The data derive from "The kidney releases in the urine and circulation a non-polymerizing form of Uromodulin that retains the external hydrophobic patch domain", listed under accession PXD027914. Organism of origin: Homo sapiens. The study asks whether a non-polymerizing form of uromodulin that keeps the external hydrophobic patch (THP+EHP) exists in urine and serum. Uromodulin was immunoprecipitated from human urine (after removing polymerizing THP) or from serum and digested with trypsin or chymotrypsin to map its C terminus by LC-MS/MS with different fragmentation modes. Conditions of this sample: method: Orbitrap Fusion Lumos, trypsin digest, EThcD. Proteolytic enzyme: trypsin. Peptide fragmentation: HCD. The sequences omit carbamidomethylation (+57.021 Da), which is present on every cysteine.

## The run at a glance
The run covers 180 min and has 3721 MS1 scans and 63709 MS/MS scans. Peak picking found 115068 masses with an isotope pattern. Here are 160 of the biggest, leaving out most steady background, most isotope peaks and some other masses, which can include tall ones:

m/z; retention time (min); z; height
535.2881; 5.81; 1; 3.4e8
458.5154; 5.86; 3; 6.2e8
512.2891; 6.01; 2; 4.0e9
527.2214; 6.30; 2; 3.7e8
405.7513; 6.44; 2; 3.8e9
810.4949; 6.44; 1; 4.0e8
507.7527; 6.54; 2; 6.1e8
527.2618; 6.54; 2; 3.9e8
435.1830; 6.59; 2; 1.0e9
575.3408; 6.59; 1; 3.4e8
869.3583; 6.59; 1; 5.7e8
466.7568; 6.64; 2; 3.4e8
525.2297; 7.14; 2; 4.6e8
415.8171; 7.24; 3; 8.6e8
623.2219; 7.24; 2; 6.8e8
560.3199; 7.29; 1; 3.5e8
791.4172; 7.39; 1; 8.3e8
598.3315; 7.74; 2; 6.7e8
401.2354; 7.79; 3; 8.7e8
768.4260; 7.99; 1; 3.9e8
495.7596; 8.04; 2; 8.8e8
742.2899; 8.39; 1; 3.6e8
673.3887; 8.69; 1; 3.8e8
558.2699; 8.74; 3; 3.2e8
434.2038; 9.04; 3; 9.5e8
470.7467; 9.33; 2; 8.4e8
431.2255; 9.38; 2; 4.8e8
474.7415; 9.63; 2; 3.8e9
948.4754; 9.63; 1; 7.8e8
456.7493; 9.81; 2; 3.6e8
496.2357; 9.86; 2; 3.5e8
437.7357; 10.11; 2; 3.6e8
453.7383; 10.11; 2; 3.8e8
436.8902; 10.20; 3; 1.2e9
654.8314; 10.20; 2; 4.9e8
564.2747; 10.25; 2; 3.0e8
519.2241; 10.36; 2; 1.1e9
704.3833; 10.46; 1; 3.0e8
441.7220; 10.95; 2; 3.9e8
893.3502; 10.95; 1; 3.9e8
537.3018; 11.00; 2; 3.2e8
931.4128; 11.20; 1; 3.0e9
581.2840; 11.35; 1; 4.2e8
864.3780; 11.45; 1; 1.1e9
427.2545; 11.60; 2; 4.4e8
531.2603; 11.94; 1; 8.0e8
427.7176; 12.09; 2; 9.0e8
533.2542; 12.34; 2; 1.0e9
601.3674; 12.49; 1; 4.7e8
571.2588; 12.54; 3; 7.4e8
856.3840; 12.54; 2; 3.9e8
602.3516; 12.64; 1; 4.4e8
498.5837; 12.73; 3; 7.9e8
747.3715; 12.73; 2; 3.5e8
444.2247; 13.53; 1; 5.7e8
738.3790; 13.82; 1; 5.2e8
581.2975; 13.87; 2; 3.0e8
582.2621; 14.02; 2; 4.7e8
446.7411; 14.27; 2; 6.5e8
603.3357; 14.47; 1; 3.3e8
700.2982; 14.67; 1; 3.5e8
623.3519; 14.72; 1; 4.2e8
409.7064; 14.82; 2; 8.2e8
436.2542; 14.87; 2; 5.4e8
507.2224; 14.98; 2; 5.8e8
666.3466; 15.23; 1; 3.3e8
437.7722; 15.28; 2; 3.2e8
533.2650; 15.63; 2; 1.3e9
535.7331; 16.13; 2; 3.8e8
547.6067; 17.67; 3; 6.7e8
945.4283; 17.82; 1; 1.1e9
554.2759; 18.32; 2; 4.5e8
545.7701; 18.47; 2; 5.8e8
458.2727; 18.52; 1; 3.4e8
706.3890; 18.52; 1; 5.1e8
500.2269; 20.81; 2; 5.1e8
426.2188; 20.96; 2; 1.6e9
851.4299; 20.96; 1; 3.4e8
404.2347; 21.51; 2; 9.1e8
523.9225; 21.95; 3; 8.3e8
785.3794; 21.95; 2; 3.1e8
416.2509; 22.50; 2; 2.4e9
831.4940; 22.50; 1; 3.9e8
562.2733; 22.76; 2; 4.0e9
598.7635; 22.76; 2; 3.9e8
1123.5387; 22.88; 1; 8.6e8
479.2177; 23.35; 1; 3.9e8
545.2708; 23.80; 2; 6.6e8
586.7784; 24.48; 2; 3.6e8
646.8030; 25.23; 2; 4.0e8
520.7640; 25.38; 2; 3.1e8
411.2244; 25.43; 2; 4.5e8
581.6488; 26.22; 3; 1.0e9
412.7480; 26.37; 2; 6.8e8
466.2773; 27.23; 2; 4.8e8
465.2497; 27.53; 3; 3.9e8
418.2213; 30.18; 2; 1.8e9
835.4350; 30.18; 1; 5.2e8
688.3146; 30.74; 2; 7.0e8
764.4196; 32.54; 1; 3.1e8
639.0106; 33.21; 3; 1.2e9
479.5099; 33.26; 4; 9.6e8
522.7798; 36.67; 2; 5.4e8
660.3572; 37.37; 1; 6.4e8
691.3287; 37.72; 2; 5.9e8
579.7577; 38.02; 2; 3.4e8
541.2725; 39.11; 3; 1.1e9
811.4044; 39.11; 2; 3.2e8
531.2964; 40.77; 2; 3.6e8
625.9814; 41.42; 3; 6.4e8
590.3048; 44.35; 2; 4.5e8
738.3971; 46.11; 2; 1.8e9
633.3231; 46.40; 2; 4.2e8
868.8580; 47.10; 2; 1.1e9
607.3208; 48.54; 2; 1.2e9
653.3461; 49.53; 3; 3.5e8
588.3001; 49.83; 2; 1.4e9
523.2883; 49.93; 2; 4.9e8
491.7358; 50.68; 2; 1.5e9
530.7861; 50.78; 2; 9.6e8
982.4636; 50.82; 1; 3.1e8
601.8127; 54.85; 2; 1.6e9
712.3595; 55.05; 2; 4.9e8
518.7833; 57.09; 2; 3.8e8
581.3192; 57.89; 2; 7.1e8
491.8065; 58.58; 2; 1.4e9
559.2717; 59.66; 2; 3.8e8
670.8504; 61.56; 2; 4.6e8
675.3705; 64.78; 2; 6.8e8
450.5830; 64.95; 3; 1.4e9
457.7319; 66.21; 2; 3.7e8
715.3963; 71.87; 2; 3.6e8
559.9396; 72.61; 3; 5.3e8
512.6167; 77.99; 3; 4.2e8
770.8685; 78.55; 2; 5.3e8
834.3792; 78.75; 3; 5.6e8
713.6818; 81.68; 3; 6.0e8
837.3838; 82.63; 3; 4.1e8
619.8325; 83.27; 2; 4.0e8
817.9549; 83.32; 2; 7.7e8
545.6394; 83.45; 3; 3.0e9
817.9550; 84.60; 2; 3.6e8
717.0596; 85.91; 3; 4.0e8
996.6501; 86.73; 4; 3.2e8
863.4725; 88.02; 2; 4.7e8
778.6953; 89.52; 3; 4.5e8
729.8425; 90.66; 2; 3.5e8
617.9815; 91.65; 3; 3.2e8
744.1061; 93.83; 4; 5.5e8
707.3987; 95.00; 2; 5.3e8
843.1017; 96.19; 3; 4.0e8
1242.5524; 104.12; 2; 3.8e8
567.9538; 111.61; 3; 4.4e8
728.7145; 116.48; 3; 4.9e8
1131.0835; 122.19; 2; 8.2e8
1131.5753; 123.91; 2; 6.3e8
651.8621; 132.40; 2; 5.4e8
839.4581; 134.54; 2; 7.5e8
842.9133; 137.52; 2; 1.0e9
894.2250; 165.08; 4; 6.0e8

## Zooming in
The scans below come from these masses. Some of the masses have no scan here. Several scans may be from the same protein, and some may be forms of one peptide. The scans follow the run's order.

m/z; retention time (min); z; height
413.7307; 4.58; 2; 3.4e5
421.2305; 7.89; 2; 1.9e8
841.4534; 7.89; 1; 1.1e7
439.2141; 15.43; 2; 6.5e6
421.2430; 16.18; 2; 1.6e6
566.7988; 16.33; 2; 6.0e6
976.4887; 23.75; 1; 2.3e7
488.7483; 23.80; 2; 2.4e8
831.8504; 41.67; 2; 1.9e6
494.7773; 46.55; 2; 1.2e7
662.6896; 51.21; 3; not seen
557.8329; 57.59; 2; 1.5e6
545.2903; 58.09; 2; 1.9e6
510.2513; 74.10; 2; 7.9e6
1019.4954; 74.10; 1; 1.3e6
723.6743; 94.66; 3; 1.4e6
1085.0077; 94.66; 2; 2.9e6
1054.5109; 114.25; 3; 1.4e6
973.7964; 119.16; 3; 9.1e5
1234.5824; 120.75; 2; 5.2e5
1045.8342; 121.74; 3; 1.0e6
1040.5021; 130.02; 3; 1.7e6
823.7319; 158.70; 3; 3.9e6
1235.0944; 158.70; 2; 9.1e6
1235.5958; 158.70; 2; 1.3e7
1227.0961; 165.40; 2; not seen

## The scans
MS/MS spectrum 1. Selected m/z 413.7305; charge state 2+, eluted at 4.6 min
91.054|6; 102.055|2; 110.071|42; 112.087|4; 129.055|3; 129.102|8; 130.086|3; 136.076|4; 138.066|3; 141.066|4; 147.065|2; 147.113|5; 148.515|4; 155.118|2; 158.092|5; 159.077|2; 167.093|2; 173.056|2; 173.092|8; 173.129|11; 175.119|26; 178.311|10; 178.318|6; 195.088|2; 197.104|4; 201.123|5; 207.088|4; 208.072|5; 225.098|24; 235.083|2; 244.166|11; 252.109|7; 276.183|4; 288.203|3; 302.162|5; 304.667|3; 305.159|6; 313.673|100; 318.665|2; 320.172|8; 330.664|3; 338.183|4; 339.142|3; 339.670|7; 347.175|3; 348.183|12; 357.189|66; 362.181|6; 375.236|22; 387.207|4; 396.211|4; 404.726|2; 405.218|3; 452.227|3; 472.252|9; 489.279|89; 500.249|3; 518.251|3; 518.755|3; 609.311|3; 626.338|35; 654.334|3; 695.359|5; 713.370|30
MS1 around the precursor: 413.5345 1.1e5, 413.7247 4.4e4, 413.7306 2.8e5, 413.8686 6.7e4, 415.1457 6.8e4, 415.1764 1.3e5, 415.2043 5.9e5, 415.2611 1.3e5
Interpretation: LSHNSLR 0.99
Protein: Monocyte differentiation antigen CD14 (CD14, P08571)
Assigned peaks:
- y1, 175.119
- y2, 288.203
- y3, 375.236
- y4, 489.279
- y5, 626.338
- y5++, 313.673
- y6, 713.370
- y6++, 357.189
- b2, 201.123
- b3, 338.183
- b4, 452.227
- y1-NH3, 158.092
- y4-NH3, 472.252
- y5-NH3, 609.311
- y5-H2O++, 304.667
- y5-NH3++, 305.159
- y6-H2O, 695.359
- y6-H2O++, 348.183
- b3-H2O, 320.172
- a2, 173.129
- parent-H2O++, 404.726
- parent-NH3++, 405.218
- internal SH-CO, 197.104
- internal SH-H2O, 207.088
- internal SH, 225.098
- internal HN, 252.109
- internal SHN, 339.142
- imm H, 110.071
- imm R-NH3, 112.087

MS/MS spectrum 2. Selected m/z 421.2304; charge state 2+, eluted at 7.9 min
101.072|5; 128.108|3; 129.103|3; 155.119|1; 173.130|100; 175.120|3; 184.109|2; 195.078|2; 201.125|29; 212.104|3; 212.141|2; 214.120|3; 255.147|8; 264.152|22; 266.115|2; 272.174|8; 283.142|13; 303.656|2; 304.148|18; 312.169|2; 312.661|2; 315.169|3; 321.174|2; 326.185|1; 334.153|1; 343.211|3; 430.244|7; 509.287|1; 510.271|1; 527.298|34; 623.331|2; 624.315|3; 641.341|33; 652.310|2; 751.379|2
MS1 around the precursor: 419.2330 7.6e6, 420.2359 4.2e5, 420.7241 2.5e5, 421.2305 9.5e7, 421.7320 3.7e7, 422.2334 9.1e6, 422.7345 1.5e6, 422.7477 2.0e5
Interpretation: TVNPSAPR 0.99
Protein: Monocyte differentiation antigen CD14 (CD14, P08571)
Assigned peaks:
- y1, 175.120
- y2, 272.174
- y3, 343.211
- y4, 430.244
- y5, 527.298
- y5++, 264.152
- y6, 641.341
- y6++, 321.174
- b2, 201.125
- b3, 315.169
- y2-NH3, 255.147
- y3-NH3, 326.185
- y5-H2O, 509.287
- y5-NH3, 510.271
- y6-H2O, 623.331
- y6-NH3, 624.315
- y6-H2O++, 312.169
- y6-NH3++, 312.661
- a2, 173.130
- internal NP-CO, 184.109
- internal NP, 212.104
- internal VN, 214.120

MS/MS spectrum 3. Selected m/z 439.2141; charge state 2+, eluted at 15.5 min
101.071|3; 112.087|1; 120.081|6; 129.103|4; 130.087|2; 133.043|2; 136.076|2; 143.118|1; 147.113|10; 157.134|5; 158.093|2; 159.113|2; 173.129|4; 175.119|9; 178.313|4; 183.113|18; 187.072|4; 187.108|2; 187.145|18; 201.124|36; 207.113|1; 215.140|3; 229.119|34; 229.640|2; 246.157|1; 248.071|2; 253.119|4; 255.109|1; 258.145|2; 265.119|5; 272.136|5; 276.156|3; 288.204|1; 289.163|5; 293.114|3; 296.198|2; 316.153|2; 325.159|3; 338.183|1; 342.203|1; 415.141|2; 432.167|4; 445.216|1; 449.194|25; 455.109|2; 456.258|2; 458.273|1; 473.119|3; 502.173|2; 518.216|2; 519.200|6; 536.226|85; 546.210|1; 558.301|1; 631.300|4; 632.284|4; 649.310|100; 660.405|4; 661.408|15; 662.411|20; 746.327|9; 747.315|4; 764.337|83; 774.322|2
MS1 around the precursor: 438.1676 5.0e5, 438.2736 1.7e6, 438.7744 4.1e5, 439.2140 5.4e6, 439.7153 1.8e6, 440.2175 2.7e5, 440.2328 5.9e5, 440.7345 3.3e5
Interpretation: LDLSCNR 0.99
Protein: Monocyte differentiation antigen CD14 (CD14, P08571)
Assigned peaks:
- y1, 175.119
- y2, 289.163
- y3, 449.194
- y4, 536.226
- y5, 649.310
- y5++, 325.159
- y6, 764.337
- b2, 229.119
- b3, 342.203
- y1-NH3, 158.093
- y2-NH3, 272.136
- y3-NH3, 432.167
- y4-H2O, 518.216
- y4-NH3, 519.200
- y5-H2O, 631.300
- y5-NH3, 632.284
- y5-H2O++, 316.153
- y6-H2O, 746.327
- y6-NH3, 747.315
- a2, 201.124
- internal SC, 248.071
- imm R-NH3, 112.087
- imm C(cam), 133.043

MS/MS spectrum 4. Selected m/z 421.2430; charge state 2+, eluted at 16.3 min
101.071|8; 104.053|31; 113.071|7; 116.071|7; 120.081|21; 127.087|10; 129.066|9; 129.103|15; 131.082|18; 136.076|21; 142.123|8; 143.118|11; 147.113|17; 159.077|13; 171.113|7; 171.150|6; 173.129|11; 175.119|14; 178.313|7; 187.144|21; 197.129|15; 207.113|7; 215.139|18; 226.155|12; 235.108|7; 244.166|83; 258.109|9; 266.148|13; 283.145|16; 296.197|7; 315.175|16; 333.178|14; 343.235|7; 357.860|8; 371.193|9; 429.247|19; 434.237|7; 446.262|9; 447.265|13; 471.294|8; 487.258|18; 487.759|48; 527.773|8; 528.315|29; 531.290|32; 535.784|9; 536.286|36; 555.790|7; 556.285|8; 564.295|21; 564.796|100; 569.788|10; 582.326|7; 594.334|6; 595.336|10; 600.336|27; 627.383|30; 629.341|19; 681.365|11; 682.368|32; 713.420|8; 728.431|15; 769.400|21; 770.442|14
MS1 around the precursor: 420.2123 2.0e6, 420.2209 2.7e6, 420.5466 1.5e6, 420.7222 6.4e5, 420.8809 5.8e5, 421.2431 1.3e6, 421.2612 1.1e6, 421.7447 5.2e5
Interpretation: AGLEQVPK 0.99
Protein: Monocyte differentiation antigen CD14 (CD14, P08571)
Assigned peaks:
- y1, 147.113
- y2, 244.166
- y3, 343.235
- y4, 471.294
- y5, 600.336
- y6, 713.420
- y7, 770.442
- b2, 129.066
- b4, 371.193
- y1-H2O, 129.103
- y2-H2O, 226.155
- y5-H2O, 582.326
- a2, 101.071

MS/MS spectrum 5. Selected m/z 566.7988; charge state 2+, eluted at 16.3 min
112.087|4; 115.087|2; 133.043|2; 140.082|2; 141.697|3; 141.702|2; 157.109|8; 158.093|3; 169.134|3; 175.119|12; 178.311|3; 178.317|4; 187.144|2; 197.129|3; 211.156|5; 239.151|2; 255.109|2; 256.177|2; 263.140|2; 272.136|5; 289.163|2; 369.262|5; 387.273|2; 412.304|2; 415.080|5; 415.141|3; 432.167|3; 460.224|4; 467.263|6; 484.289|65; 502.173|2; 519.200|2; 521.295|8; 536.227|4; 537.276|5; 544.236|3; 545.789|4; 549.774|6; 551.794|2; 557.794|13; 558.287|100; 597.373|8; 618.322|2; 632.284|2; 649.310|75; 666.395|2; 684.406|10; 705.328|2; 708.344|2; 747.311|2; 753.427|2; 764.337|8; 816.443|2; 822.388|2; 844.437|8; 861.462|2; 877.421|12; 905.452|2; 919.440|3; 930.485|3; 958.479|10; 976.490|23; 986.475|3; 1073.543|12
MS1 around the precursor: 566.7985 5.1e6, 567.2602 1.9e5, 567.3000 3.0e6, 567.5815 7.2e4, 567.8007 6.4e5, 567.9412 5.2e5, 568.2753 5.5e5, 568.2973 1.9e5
Compared with scan 3, this peptide measures about 255.17 Da heavier. Shared peaks include that scan's y1, y2, y4, y5 and y6. Moved by the same mass: scan 3's b2 to 484.289 (b4 here), b3 to 597.373 (b5 here).
Interpretation: RVLDLSCNR 0.99
Protein: Monocyte differentiation antigen CD14 (CD14, P08571)
Assigned peaks:
- y1, 175.119
- y2, 289.163
- y4, 536.227
- y5, 649.310
- y6, 764.337
- y7, 877.421
- y8, 976.490
- b2, 256.177
- b3, 369.262
- b4, 484.289
- b5, 597.373
- b6, 684.406
- b7, 844.437
- b8, 958.479
- y1-H2O, 157.109
- y1-NH3, 158.093
- y2-NH3, 272.136
- y3-NH3, 432.167
- y4-NH3, 519.200
- y5-NH3, 632.284
- y6-NH3, 747.311
- b2-NH3, 239.151
- b4-NH3, 467.263
- b6-H2O, 666.395
- a7, 816.443
- a8, 930.485
- parent-H2O++, 557.794
- parent-NH3++, 558.287
- imm R-NH3, 112.087
- imm C(cam), 133.043

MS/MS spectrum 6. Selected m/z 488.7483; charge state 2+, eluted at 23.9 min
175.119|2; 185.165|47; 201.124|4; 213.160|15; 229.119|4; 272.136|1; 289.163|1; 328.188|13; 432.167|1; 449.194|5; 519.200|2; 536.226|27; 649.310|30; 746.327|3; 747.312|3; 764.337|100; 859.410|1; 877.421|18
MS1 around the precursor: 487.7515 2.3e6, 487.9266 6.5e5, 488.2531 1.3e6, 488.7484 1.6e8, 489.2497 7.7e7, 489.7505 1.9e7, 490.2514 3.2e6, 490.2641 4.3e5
Compared with scan 3, the neutral mass is about 99.07 Da heavier. The peaks in common include scan 3's y1, y2, y3, y4, y5 and y6. Moved by the same mass: scan 3's b2 to 328.188 (b3 here).
Interpretation: VLDLSCNR 0.99
Protein: Monocyte differentiation antigen CD14 (CD14, P08571)
Assigned peaks:
- y1, 175.119
- y2, 289.163
- y3, 449.194
- y4, 536.226
- y5, 649.310
- y6, 764.337
- y7, 877.421
- b2, 213.160
- b3, 328.188
- y2-NH3, 272.136
- y3-NH3, 432.167
- y4-NH3, 519.200
- y6-H2O, 746.327
- y6-NH3, 747.312
- y7-H2O, 859.410
- a2, 185.165
- internal LS, 201.124
- internal LD, 229.119

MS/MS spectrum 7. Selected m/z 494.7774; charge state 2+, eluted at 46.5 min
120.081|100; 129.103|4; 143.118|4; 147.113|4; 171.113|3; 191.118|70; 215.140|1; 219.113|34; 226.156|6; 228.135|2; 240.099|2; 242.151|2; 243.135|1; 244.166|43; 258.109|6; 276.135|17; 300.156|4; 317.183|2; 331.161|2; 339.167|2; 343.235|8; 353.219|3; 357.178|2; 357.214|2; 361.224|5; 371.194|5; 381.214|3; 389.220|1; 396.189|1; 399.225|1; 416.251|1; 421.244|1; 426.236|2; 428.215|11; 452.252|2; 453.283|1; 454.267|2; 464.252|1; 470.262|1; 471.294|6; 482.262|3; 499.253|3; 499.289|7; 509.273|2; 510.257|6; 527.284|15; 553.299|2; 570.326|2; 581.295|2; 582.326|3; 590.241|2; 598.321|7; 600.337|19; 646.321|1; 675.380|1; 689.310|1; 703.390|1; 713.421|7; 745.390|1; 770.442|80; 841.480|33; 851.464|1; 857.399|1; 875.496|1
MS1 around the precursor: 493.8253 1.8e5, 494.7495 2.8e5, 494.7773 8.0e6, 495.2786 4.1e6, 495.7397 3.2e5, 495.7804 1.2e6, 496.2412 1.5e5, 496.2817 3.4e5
Against scan 4, this peptide measures about 147.07 Da heavier. Shared peaks include that scan's y1, y2, y3, y4, y5, y6 and y7. Moved by the same mass: that scan's b2 to 276.135 (b3 here).
Interpretation: FAGLEQVPK 0.99
Protein: Monocyte differentiation antigen CD14 (CD14, P08571)
Assigned peaks:
- y1, 147.113
- y2, 244.166
- y3, 343.235
- y4, 471.294
- y5, 600.337
- y6, 713.421
- y6++, 357.214
- y7, 770.442
- y8, 841.480
- y8++, 421.244
- b2, 219.113
- b3, 276.135
- b4, 389.220
- b6, 646.321
- b7, 745.390
- y1-H2O, 129.103
- y2-H2O, 226.156
- y4-H2O, 453.283
- y4-NH3, 454.267
- y5-H2O, 582.326
- a2, 191.118
- a4, 361.224
- internal GL-CO, 143.118
- internal GL, 171.113
- internal LE-CO, 215.140
- internal QV, 228.135
- internal EQ-H2O, 240.099
- internal AGL, 242.151
- internal LE, 243.135
- internal EQ, 258.109
- internal GLE, 300.156
- internal EQV-H2O, 339.167
- internal EQV, 357.178
- internal LEQ, 371.194
- internal GLEQ, 428.215
- internal LEQV, 470.262
- imm F, 120.081

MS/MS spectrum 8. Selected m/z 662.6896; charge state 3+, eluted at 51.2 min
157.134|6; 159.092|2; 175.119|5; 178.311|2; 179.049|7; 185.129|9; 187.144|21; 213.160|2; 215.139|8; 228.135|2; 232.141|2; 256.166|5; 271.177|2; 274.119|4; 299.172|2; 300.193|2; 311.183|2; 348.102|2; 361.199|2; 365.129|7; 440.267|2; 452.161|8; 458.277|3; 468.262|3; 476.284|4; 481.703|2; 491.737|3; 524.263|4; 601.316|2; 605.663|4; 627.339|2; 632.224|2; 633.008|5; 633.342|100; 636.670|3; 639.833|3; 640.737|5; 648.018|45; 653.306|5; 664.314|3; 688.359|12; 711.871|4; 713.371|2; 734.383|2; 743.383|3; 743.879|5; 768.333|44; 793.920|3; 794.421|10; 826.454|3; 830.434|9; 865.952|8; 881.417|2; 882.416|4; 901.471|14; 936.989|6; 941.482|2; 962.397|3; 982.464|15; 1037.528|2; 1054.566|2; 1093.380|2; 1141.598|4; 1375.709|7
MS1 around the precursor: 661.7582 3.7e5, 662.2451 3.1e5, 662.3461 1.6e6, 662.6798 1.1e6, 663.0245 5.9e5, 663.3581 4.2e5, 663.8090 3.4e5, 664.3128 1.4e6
Relative to scan 1, the neutral mass is about 1159.60 Da heavier. Recurring here: that scan's y1 and y6. Shifted by that mass, divided by the ion's charge: that scan's y6++ to 936.989 (y18++ here).
Interpretation: LAAAGVQPHSLDLSHNSLR 0.99
Protein: Monocyte differentiation antigen CD14 (CD14, P08571)
Assigned peaks:
- y1, 175.119
- y6, 713.371
- y7, 826.454
- y8, 941.482
- y9, 1054.566
- y10, 1141.598
- y11++, 639.833
- y12, 1375.709
- y12++, 688.359
- y15++, 830.434
- y16++, 865.952
- y17++, 901.471
- y17+++, 601.316
- y18++, 936.989
- b2, 185.129
- b3, 256.166
- y2-NH3, 271.177
- y13-H2O++, 743.383
- y13-NH3++, 743.879
- a2, 157.134
- internal AGV, 228.135
- internal AAGV, 299.172

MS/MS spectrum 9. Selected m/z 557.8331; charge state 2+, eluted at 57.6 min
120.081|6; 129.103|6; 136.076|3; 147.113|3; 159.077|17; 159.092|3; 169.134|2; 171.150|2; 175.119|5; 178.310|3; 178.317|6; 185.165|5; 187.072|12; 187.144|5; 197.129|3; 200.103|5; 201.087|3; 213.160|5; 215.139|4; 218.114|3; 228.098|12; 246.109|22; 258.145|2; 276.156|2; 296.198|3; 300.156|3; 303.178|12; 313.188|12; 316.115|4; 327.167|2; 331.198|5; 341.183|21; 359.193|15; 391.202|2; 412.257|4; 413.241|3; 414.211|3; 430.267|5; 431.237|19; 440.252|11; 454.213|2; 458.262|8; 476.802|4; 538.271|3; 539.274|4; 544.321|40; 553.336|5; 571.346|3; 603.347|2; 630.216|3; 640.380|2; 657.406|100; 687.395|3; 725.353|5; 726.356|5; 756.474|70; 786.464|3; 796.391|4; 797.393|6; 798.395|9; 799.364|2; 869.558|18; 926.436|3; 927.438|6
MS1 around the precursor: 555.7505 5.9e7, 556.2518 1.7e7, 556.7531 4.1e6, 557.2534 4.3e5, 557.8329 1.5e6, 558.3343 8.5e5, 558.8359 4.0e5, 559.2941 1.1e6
Interpretation: SGTLVLLQGAR 0.99
Protein: Monocyte differentiation antigen CD14 (CD14, P08571)
Assigned peaks:
- y1, 175.119
- y3, 303.178
- y4, 431.237
- y5, 544.321
- y6, 657.406
- y7, 756.474
- y8, 869.558
- b3, 246.109
- b4, 359.193
- b5, 458.262
- b6, 571.346
- y4-NH3, 414.211
- y6-NH3, 640.380
- y9-H2O++, 476.802
- b3-H2O, 228.098
- b4-H2O, 341.183
- b5-H2O, 440.252
- b6-H2O, 553.336
- a3, 218.114
- a4, 331.198
- a5, 430.267
- internal GT, 159.077
- internal LV-CO, 185.165
- internal TL-CO, 187.144
- internal TL-H2O, 197.129
- internal LV, 213.160
- internal TL, 215.139
- internal LLQG, 412.257

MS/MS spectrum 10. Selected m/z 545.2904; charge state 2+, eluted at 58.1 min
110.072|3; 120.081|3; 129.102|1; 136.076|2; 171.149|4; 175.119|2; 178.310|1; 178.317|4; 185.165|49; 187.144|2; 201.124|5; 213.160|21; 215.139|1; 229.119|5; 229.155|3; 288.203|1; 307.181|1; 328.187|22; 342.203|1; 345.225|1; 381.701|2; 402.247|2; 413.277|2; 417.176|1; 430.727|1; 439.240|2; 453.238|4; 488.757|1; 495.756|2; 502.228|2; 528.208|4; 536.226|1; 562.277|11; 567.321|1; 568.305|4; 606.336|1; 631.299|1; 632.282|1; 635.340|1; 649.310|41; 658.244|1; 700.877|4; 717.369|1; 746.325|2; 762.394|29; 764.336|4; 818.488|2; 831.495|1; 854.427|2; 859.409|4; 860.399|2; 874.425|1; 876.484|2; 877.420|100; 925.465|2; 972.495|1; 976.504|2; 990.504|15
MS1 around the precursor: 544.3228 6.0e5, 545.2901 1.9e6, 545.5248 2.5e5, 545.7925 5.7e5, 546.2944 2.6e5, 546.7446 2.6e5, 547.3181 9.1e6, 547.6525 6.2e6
Relative to scan 6, this peptide measures about 113.08 Da heavier. Shared peaks include scan 6's b2 and b3. Shifted by that mass: that scan's y1 to 288.203 (y2 here), y2 to 402.247 (y3 here), y3 to 562.277 (y4 here), y4 to 649.310 (y5 here), y5 to 762.394 (y6 here).
Interpretation: VLDLSCNRL 0.99
Protein: Monocyte differentiation antigen CD14 (CD14, P08571)
Assigned peaks:
- y2, 288.203
- y3, 402.247
- y4, 562.277
- y5, 649.310
- y6, 762.394
- y6++, 381.701
- y7, 877.420
- y8, 990.504
- y8++, 495.756
- b2, 213.160
- b3, 328.187
- y5-H2O, 631.299
- y5-NH3, 632.282
- y7-H2O, 859.409
- y7-NH3, 860.399
- y8-H2O, 972.495
- a2, 185.165
- internal LS, 201.124
- internal LD, 229.119
- internal LDL, 342.203

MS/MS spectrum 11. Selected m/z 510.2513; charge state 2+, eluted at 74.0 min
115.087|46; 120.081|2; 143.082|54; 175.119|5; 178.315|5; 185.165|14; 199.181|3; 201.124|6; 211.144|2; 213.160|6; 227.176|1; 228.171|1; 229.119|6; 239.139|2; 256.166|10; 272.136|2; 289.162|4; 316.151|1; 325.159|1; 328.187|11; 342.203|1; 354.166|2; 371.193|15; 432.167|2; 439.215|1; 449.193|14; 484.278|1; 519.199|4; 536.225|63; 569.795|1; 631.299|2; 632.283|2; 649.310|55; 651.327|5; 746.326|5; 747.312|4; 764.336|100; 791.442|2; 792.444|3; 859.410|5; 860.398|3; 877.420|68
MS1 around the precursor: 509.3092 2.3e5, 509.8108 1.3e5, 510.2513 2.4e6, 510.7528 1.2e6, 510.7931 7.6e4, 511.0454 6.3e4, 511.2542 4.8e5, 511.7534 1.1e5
Compared with scan 6, the neutral mass is about 43.01 Da heavier. The peaks in common include that scan's y1, y2, y3, y4, y5, y6 and y7. Moved by the same mass: that scan's b2 to 256.166, b3 to 371.193.
Interpretation: (carb)-VLDLSCNR 0.85
Protein: Monocyte differentiation antigen CD14 (CD14, P08571)
Assigned peaks:
- y1, 175.119
- y2, 289.162
- y3, 449.193
- y4, 536.225
- y5, 649.310
- y5++, 325.159
- y6, 764.336
- y7, 877.420
- y7++, 439.215
- b1, 143.082
- b2, 256.166
- b3, 371.193
- b4, 484.278
- y2-NH3, 272.136
- y3-NH3, 432.167
- y4-NH3, 519.199
- y5-H2O, 631.299
- y5-NH3, 632.283
- y5-H2O++, 316.151
- y6-H2O, 746.326
- y6-NH3, 747.312
- y7-H2O, 859.410
- y7-NH3, 860.398
- a1, 115.087
- a2, 228.171
- internal LS, 201.124
- internal LD, 229.119
- internal LDL, 342.203

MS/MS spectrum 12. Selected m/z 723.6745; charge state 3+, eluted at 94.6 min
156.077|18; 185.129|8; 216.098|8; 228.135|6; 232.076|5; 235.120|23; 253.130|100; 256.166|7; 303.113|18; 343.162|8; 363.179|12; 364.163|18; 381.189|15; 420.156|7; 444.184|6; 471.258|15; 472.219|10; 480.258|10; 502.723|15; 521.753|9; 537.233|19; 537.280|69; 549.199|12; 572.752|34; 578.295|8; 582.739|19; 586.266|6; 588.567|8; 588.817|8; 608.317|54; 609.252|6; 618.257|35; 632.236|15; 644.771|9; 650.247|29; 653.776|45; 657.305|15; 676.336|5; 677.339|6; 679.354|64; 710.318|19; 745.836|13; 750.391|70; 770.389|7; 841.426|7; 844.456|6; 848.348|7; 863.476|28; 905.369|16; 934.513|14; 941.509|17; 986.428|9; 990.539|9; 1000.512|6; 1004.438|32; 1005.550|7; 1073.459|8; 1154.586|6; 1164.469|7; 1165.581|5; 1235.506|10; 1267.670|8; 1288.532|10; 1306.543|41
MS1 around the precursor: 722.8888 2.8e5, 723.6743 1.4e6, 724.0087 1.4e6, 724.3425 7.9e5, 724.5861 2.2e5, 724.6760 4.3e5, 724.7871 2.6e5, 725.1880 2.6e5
Interpretation: NTGM(ox)ETPTGVCAALAAAGVQPH 0.99
Protein: Monocyte differentiation antigen CD14 (CD14, P08571)
Assigned peaks:
- y1, 156.077
- y2, 253.130
- y3, 381.189
- y4, 480.258
- y5, 537.280
- y6, 608.317
- y7, 679.354
- y8, 750.391
- y9, 863.476
- y10, 934.513
- y11, 1005.550
- y12, 1165.581
- b2, 216.098
- b4, 420.156
- b5, 549.199
- b6, 650.247
- b8, 848.348
- b9, 905.369
- b10, 1004.438
- b11, 1164.469
- b12, 1235.506
- b13, 1306.543
- y2-H2O, 235.120
- y3-H2O, 363.179
- y3-NH3, 364.163
- b6-H2O, 632.236
- b10-H2O, 986.428
- b13-H2O, 1288.532
- internal AL, 185.129
- internal VQ, 228.135
- internal CA, 232.076
- internal AAL, 256.166
- internal CAA, 303.113
- internal PTGVCA, 586.266

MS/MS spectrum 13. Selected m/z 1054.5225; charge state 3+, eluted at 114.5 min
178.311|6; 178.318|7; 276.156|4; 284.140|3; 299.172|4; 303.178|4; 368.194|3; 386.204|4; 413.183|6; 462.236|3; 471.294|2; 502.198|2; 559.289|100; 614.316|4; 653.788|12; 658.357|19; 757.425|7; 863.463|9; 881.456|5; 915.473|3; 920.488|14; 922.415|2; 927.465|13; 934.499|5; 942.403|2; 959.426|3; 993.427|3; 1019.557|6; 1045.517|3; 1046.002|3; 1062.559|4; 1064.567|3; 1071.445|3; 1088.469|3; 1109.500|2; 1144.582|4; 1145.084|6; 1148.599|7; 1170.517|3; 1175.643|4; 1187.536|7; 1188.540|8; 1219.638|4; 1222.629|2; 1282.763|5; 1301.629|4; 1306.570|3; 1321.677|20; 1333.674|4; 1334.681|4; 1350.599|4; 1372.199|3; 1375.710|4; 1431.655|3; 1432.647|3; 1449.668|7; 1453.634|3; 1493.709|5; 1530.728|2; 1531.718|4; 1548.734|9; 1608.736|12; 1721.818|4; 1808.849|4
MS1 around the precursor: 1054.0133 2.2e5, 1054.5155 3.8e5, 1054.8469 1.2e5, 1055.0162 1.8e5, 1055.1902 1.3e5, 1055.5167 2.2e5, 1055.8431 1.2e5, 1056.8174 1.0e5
Interpretation: TGMETPTGVCAALAAAGVQPHSLDLSHNSLR 0.90
Protein: Monocyte differentiation antigen CD14 (CD14, P08571)
Assigned peaks:
- y12, 1375.710
- y21++, 1064.567
- y22++, 1144.582
- y24++, 1222.629
- y26++, 1321.677
- y27++, 1372.199
- b15, 1431.655
- y8-H2O++, 462.236
- b5-H2O, 502.198
- y22++ 13C, 1145.084
- b15 13C, 1432.647

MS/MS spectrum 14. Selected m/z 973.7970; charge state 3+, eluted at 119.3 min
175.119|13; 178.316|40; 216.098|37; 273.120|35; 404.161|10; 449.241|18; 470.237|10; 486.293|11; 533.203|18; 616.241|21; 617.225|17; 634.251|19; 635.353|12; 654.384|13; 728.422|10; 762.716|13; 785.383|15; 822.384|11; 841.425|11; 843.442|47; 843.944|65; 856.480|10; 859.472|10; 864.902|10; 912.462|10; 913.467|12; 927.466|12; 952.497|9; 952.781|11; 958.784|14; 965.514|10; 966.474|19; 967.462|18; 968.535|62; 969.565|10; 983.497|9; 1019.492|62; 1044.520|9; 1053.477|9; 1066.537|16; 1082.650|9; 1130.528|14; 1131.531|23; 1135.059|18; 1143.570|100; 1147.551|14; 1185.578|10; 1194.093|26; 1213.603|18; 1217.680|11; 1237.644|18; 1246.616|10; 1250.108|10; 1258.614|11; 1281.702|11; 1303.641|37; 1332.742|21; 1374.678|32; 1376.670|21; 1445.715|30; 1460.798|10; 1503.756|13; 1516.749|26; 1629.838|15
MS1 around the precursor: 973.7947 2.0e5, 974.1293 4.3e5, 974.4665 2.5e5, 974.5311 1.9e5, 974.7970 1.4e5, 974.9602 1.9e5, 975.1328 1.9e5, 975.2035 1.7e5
Interpretation: NTGMETPTGVCAALAAAGVQPHSLDLSHN 0.99
Protein: Monocyte differentiation antigen CD14 (CD14, P08571)
Assigned peaks:
- y4, 470.237
- y7, 785.383
- y9, 1019.492
- y10, 1147.551
- y11, 1246.616
- y12, 1303.641
- y13, 1374.678
- y14, 1445.715
- y15, 1516.749
- y16, 1629.838
- y19++, 966.474
- y21++, 1044.520
- y23++, 1143.570
- y24++, 1194.093
- y25++, 1258.614
- b2, 216.098
- b3, 273.120
- b4, 404.161
- b5, 533.203
- b6, 634.251
- y10-NH3, 1130.528
- y23-NH3++, 1135.059
- y24-NH3++, 1185.578
- y25-NH3++, 1250.108
- b6-H2O, 616.241
- b6-NH3, 617.225

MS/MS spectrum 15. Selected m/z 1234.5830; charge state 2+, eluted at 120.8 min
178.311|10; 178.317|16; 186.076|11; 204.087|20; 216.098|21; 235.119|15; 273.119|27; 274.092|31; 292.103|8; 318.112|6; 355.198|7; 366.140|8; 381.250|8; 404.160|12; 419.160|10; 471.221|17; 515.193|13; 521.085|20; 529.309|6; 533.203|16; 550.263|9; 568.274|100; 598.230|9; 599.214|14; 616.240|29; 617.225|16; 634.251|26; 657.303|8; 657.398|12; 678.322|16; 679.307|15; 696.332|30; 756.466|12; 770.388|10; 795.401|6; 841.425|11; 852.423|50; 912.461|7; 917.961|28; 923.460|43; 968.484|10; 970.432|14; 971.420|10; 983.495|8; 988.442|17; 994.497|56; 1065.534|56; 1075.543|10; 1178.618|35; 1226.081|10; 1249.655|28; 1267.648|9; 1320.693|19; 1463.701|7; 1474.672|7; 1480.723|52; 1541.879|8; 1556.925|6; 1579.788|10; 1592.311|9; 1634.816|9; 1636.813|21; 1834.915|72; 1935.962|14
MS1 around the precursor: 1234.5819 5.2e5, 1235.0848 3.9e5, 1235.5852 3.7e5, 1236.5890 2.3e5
Relative to scan 14, the neutral mass is about 451.22 Da lighter. Recurring here: scan 14's b2, b3, b4, b5 and b6. Shifted by that mass: that scan's y9 to 568.274 (y5 here), y10 to 696.332 (y6 here), y11 to 795.401 (y7 here), y12 to 852.423 (y8 here), y13 to 923.460 (y9 here).
Interpretation: NTGMETPTGVCAALAAAGVQPHSLD 0.99
Protein: Monocyte differentiation antigen CD14 (CD14, P08571)
Assigned peaks:
- y4, 471.221
- y5, 568.274
- y6, 696.332
- y7, 795.401
- y8, 852.423
- y9, 923.460
- y10, 994.497
- y11, 1065.534
- y12, 1178.618
- y13, 1249.655
- y14, 1320.693
- y15, 1480.723
- y16, 1579.788
- y17, 1636.813
- y19, 1834.915
- y19++, 917.961
- y20, 1935.962
- y20++, 968.484
- b2, 216.098
- b3, 273.119
- b4, 404.160
- b5, 533.203
- b6, 634.251
- b10, 988.442
- b15, 1474.672
- y5-H2O, 550.263
- y6-H2O, 678.322
- y6-NH3, 679.307
- y15-NH3, 1463.701
- b5-H2O, 515.193
- b6-H2O, 616.240
- b6-NH3, 617.225
- b10-H2O, 970.432
- b10-NH3, 971.420
- internal PH, 235.119
- internal GME, 318.112
- internal PTGV, 355.198
- internal TGME, 419.160

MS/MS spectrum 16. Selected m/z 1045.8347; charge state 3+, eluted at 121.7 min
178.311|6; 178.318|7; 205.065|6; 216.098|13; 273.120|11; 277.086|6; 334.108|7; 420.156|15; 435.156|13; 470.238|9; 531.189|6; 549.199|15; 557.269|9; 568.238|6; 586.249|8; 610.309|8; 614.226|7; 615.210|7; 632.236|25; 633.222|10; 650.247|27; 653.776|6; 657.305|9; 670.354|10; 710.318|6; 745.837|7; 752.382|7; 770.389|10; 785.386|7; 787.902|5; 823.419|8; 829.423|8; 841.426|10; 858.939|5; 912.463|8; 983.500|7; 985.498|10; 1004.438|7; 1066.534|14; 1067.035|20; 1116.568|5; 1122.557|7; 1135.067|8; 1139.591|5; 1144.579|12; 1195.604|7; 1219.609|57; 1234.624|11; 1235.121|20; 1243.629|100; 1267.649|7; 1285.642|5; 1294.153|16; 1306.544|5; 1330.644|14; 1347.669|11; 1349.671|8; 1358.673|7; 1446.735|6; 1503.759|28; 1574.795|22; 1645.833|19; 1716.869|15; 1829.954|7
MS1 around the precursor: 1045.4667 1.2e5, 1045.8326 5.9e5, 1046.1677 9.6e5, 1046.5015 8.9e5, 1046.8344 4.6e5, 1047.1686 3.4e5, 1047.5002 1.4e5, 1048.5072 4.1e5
Compared with scan 12, the neutral mass is about 966.48 Da heavier. The peaks in common include scan 12's b2, b4, b5, b6, b10 and b13. Moved by the same mass: that scan's y1 to 1122.557 (y10 here), y2 to 1219.609 (y11 here), y3 to 1347.669 (y12 here), y4 to 1446.735 (y13 here), y5 to 1503.759 (y14 here).
Interpretation: NTGM(ox)ETPTGVCAALAAAGVQPHSLDLSHNSL 0.99
Protein: Monocyte differentiation antigen CD14 (CD14, P08571)
Assigned peaks:
- y4, 470.238
- y5, 557.269
- y6, 670.354
- y7, 785.386
- y9, 985.498
- y10, 1122.557
- y11, 1219.609
- y11++, 610.309
- y12, 1347.669
- y13, 1446.735
- y14, 1503.759
- y14++, 752.382
- y15, 1574.795
- y15++, 787.902
- y16, 1645.833
- y16++, 823.419
- y17, 1716.869
- y17++, 858.939
- y18, 1829.954
- y21++, 1066.534
- y23++, 1144.579
- y25++, 1243.629
- y26++, 1294.153
- y27++, 1358.673
- b2, 216.098
- b3, 273.120
- b4, 420.156
- b5, 549.199
- b6, 650.247
- b10, 1004.438
- b13, 1306.544
- y12-NH3, 1330.644
- y25-H2O++, 1234.624
- y25-NH3++, 1235.121
- y26-NH3++, 1285.642
- y27-H2O++, 1349.671
- b5-H2O, 531.189
- b6-CH4SO, 586.249
- b6-H2O, 632.236
- b6-NH3, 633.222
- internal GM(ox), 205.065
- internal M(ox)E, 277.086
- internal GM(ox)E, 334.108
- internal TGM(ox)E, 435.156
- y21++ 13C, 1067.035

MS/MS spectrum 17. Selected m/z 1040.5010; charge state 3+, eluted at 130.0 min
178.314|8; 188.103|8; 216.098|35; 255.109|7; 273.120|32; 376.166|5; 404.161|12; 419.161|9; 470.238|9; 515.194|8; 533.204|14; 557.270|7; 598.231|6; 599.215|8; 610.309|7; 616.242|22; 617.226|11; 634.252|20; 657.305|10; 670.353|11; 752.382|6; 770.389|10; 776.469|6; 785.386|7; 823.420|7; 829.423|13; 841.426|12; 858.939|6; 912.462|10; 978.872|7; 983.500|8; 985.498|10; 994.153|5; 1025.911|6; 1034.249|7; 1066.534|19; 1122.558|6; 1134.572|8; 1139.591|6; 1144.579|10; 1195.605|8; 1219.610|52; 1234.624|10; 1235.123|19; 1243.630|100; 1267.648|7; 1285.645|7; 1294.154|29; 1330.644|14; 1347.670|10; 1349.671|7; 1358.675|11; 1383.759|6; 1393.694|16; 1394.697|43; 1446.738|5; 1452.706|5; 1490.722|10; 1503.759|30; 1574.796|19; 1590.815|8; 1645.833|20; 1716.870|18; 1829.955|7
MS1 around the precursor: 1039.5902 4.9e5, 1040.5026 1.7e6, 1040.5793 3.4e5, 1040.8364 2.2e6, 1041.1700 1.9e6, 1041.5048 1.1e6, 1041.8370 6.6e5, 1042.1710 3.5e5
Relative to scan 16, this peptide measures about 16.00 Da lighter. Recurring here: that scan's y17, y17++, y18, y21++, y23++, y25++, y26++ and y27++. Shifted by that mass: that scan's b4 to 404.161, b5 to 533.204, b6 to 634.252.
Interpretation: NTGMETPTGVCAALAAAGVQPHSLDLSHNSL 0.99
Protein: Monocyte differentiation antigen CD14 (CD14, P08571)
Assigned peaks:
- y4, 470.238
- y5, 557.270
- y6, 670.353
- y7, 785.386
- y9, 985.498
- y10, 1122.558
- y11, 1219.610
- y11++, 610.309
- y12, 1347.670
- y13, 1446.738
- y14, 1503.759
- y14++, 752.382
- y15, 1574.796
- y16, 1645.833
- y16++, 823.420
- y17, 1716.870
- y17++, 858.939
- y18, 1829.955
- y21++, 1066.534
- y23++, 1144.579
- y25++, 1243.630
- y26++, 1294.154
- y27++, 1358.675
- y29++, 1452.706
- b2, 216.098
- b3, 273.120
- b4, 404.161
- b5, 533.204
- b6, 634.252
- y12-NH3, 1330.644
- y25-H2O++, 1234.624
- y25-NH3++, 1235.123
- y26-NH3++, 1285.645
- y27-H2O++, 1349.671
- b3-H2O, 255.109
- b5-H2O, 515.194
- b6-H2O, 616.242
- b6-NH3, 617.226
- a2, 188.103
- a4, 376.166
- internal TGME, 419.161

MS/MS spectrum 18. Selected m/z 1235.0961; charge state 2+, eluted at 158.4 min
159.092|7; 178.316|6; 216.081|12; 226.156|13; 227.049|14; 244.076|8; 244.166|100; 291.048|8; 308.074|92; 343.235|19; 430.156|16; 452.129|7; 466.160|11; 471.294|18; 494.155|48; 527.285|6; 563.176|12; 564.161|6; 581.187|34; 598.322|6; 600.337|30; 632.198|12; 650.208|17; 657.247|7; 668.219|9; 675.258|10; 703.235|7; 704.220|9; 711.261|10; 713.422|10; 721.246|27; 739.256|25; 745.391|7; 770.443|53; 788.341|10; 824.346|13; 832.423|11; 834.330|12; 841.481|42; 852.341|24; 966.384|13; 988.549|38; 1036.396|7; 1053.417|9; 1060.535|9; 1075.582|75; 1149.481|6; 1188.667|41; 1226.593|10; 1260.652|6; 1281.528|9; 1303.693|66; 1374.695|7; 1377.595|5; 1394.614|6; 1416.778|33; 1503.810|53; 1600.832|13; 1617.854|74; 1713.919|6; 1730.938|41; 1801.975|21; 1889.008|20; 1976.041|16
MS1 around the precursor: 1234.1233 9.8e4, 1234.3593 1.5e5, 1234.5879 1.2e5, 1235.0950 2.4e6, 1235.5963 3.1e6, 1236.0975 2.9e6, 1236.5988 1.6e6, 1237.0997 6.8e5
Compared with scan 7, the neutral mass is about 1480.64 Da heavier. Shared peaks include scan 7's y2, y3, y4, y5, y6, y7 and y8.
Interpretation: CM(ox)WSSALNSLN(deam)LSFAGLEQVPK 0.99
Protein: Monocyte differentiation antigen CD14 (CD14, P08571)
Assigned peaks:
- y2, 244.166
- y3, 343.235
- y4, 471.294
- y5, 600.337
- y6, 713.422
- y7, 770.443
- y8, 841.481
- y9, 988.549
- y10, 1075.582
- y11, 1188.667
- y12, 1303.693
- y13, 1416.778
- y14, 1503.810
- y15, 1617.854
- y16, 1730.938
- y17, 1801.975
- y18, 1889.008
- y19, 1976.041
- b2, 308.074
- b3, 494.155
- b4, 581.187
- b5, 668.219
- b6, 739.256
- b7, 852.341
- b8, 966.384
- b9, 1053.417
- b11, 1281.528
- b12, 1394.614
- y2-H2O, 226.156
- y15-NH3, 1600.832
- y16-NH3, 1713.919
- b2-CH4SO, 244.076
- b3-CH4SO, 430.156
- b4-H2O, 563.176
- b5-H2O, 650.208
- b6-CH4SO, 675.258
- b6-H2O, 721.246
- b7-CH4SO, 788.341
- b7-H2O, 834.330
- b9-NH3, 1036.396
- b10-NH3, 1149.481
- b12-NH3, 1377.595
- a3, 466.160
- a6, 711.261
- a7, 824.346
- parent-NH3++, 1226.593
- imm W, 159.092

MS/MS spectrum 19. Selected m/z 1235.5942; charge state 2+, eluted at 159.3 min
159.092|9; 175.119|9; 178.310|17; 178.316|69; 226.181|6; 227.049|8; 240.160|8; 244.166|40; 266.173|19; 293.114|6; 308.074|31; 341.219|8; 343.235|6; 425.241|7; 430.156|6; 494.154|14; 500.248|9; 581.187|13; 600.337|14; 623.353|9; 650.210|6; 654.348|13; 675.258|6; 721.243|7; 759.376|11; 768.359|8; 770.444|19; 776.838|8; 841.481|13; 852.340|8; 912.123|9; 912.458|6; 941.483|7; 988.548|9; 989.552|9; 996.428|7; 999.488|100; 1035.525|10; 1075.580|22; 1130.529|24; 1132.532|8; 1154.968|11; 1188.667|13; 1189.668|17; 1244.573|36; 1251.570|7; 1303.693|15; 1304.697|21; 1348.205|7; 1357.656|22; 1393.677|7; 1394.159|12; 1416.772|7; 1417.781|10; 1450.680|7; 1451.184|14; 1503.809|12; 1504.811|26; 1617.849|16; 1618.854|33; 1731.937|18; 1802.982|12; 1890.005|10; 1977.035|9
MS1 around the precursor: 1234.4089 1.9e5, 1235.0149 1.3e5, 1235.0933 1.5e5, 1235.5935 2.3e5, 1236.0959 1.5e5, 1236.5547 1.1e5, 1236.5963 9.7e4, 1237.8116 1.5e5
Interpretation: CM(ox)WSSALNSLN(deam)LSFAGLEQVPK isolated at M+1 0.90
Protein: Monocyte differentiation antigen CD14 (CD14, P08571)
Assigned peaks:
- y2, 244.166
- y3, 343.235
- y5, 600.337
- y7, 770.444
- y8, 841.481
- y9, 988.548
- y10, 1075.580
- y11, 1188.667
- y12, 1303.693
- y13, 1416.772
- y14, 1503.809
- y15, 1617.849
- b2, 308.074
- b3, 494.154
- b4, 581.187
- b7, 852.340
- b3-CH4SO, 430.156
- b5-H2O, 650.210
- b6-CH4SO, 675.258
- b6-H2O, 721.243
- imm W, 159.092
- y9 13C, 989.552
- y11 13C, 1189.668
- y12 13C, 1304.697
- y13 13C, 1417.781
- y14 13C, 1504.811
- y15 13C, 1618.854

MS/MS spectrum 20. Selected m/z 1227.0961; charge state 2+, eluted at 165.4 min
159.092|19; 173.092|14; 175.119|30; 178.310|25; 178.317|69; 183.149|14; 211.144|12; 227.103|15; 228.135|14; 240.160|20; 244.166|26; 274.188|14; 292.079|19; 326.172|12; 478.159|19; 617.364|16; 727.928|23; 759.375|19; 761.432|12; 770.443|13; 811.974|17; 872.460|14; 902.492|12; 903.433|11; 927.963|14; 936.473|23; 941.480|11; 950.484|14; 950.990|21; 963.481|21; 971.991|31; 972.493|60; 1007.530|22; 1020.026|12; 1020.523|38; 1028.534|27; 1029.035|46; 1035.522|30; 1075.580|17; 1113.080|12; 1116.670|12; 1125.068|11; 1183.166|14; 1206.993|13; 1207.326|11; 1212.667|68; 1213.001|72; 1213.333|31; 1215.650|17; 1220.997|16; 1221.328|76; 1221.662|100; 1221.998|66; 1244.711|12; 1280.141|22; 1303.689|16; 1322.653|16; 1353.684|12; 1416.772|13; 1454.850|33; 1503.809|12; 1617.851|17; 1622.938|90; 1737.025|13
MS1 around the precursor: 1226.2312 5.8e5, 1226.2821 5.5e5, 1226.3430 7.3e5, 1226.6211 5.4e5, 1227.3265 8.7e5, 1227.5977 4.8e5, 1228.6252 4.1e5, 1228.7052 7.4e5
Relative to scan 18, the neutral mass is about 16.00 Da lighter. Shared peaks include that scan's y2, y7, y10, y12, y13, y14 and y15. Moved by the same mass: scan 18's b2 to 292.079, b3 to 478.159.
Interpretation: CMWSSALNSLN(deam)LSFAGLEQVPK 0.85
Protein: Monocyte differentiation antigen CD14 (CD14, P08571)
Assigned peaks:
- y2, 244.166
- y7, 770.443
- y10, 1075.580
- y12, 1303.689
- y13, 1416.772
- y14, 1503.809
- y15, 1617.851
- b2, 292.079
- b3, 478.159
- imm W, 159.092

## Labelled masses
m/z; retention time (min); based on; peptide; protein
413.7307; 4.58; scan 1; LSHNSLR; CD14
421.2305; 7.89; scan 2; TVNPSAPR; CD14
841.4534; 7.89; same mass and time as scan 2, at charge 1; TVNPSAPR; CD14
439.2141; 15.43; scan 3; LDLSCNR; CD14
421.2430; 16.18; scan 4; AGLEQVPK; CD14
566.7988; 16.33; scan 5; RVLDLSCNR; CD14
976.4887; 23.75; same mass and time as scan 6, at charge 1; VLDLSCNR; CD14
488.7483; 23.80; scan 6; VLDLSCNR; CD14
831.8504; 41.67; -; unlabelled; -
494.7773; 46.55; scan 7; FAGLEQVPK; CD14
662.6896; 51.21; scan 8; LAAAGVQPHSLDLSHNSLR; CD14
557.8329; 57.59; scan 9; SGTLVLLQGAR; CD14
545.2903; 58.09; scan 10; VLDLSCNRL; CD14
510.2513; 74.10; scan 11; (carb)-VLDLSCNR; CD14
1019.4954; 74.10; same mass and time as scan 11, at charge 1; (carb)-VLDLSCNR; CD14
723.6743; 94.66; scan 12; NTGM(ox)ETPTGVCAALAAAGVQPH; CD14
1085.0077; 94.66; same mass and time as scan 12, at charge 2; NTGM(ox)ETPTGVCAALAAAGVQPH; CD14
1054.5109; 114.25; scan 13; TGMETPTGVCAALAAAGVQPHSLDLSHNSLR; CD14
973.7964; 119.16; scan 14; NTGMETPTGVCAALAAAGVQPHSLDLSHN; CD14
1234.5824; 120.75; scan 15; NTGMETPTGVCAALAAAGVQPHSLD; CD14
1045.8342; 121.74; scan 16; NTGM(ox)ETPTGVCAALAAAGVQPHSLDLSHNSL; CD14
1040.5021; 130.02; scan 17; NTGMETPTGVCAALAAAGVQPHSLDLSHNSL; CD14
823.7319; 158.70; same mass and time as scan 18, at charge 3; CM(ox)WSSALNSLN(deam)LSFAGLEQVPK; CD14
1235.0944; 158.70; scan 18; CM(ox)WSSALNSLN(deam)LSFAGLEQVPK; CD14
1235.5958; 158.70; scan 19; CM(ox)WSSALNSLN(deam)LSFAGLEQVPK isolated at M+1; CD14
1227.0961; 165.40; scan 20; CMWSSALNSLN(deam)LSFAGLEQVPK; CD14

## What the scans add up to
- Scans 1, 2, 3, 4, 5, 6, 7, 8, 9, 10, 11, 12, 13, 14, 15, 16, 17, 18, 19 and 20: 16 peptides of Monocyte differentiation antigen CD14 (CD14, P08571). These scans cover residues 231-262, 264-293, 300-309 and 362-372 of its 375 residues.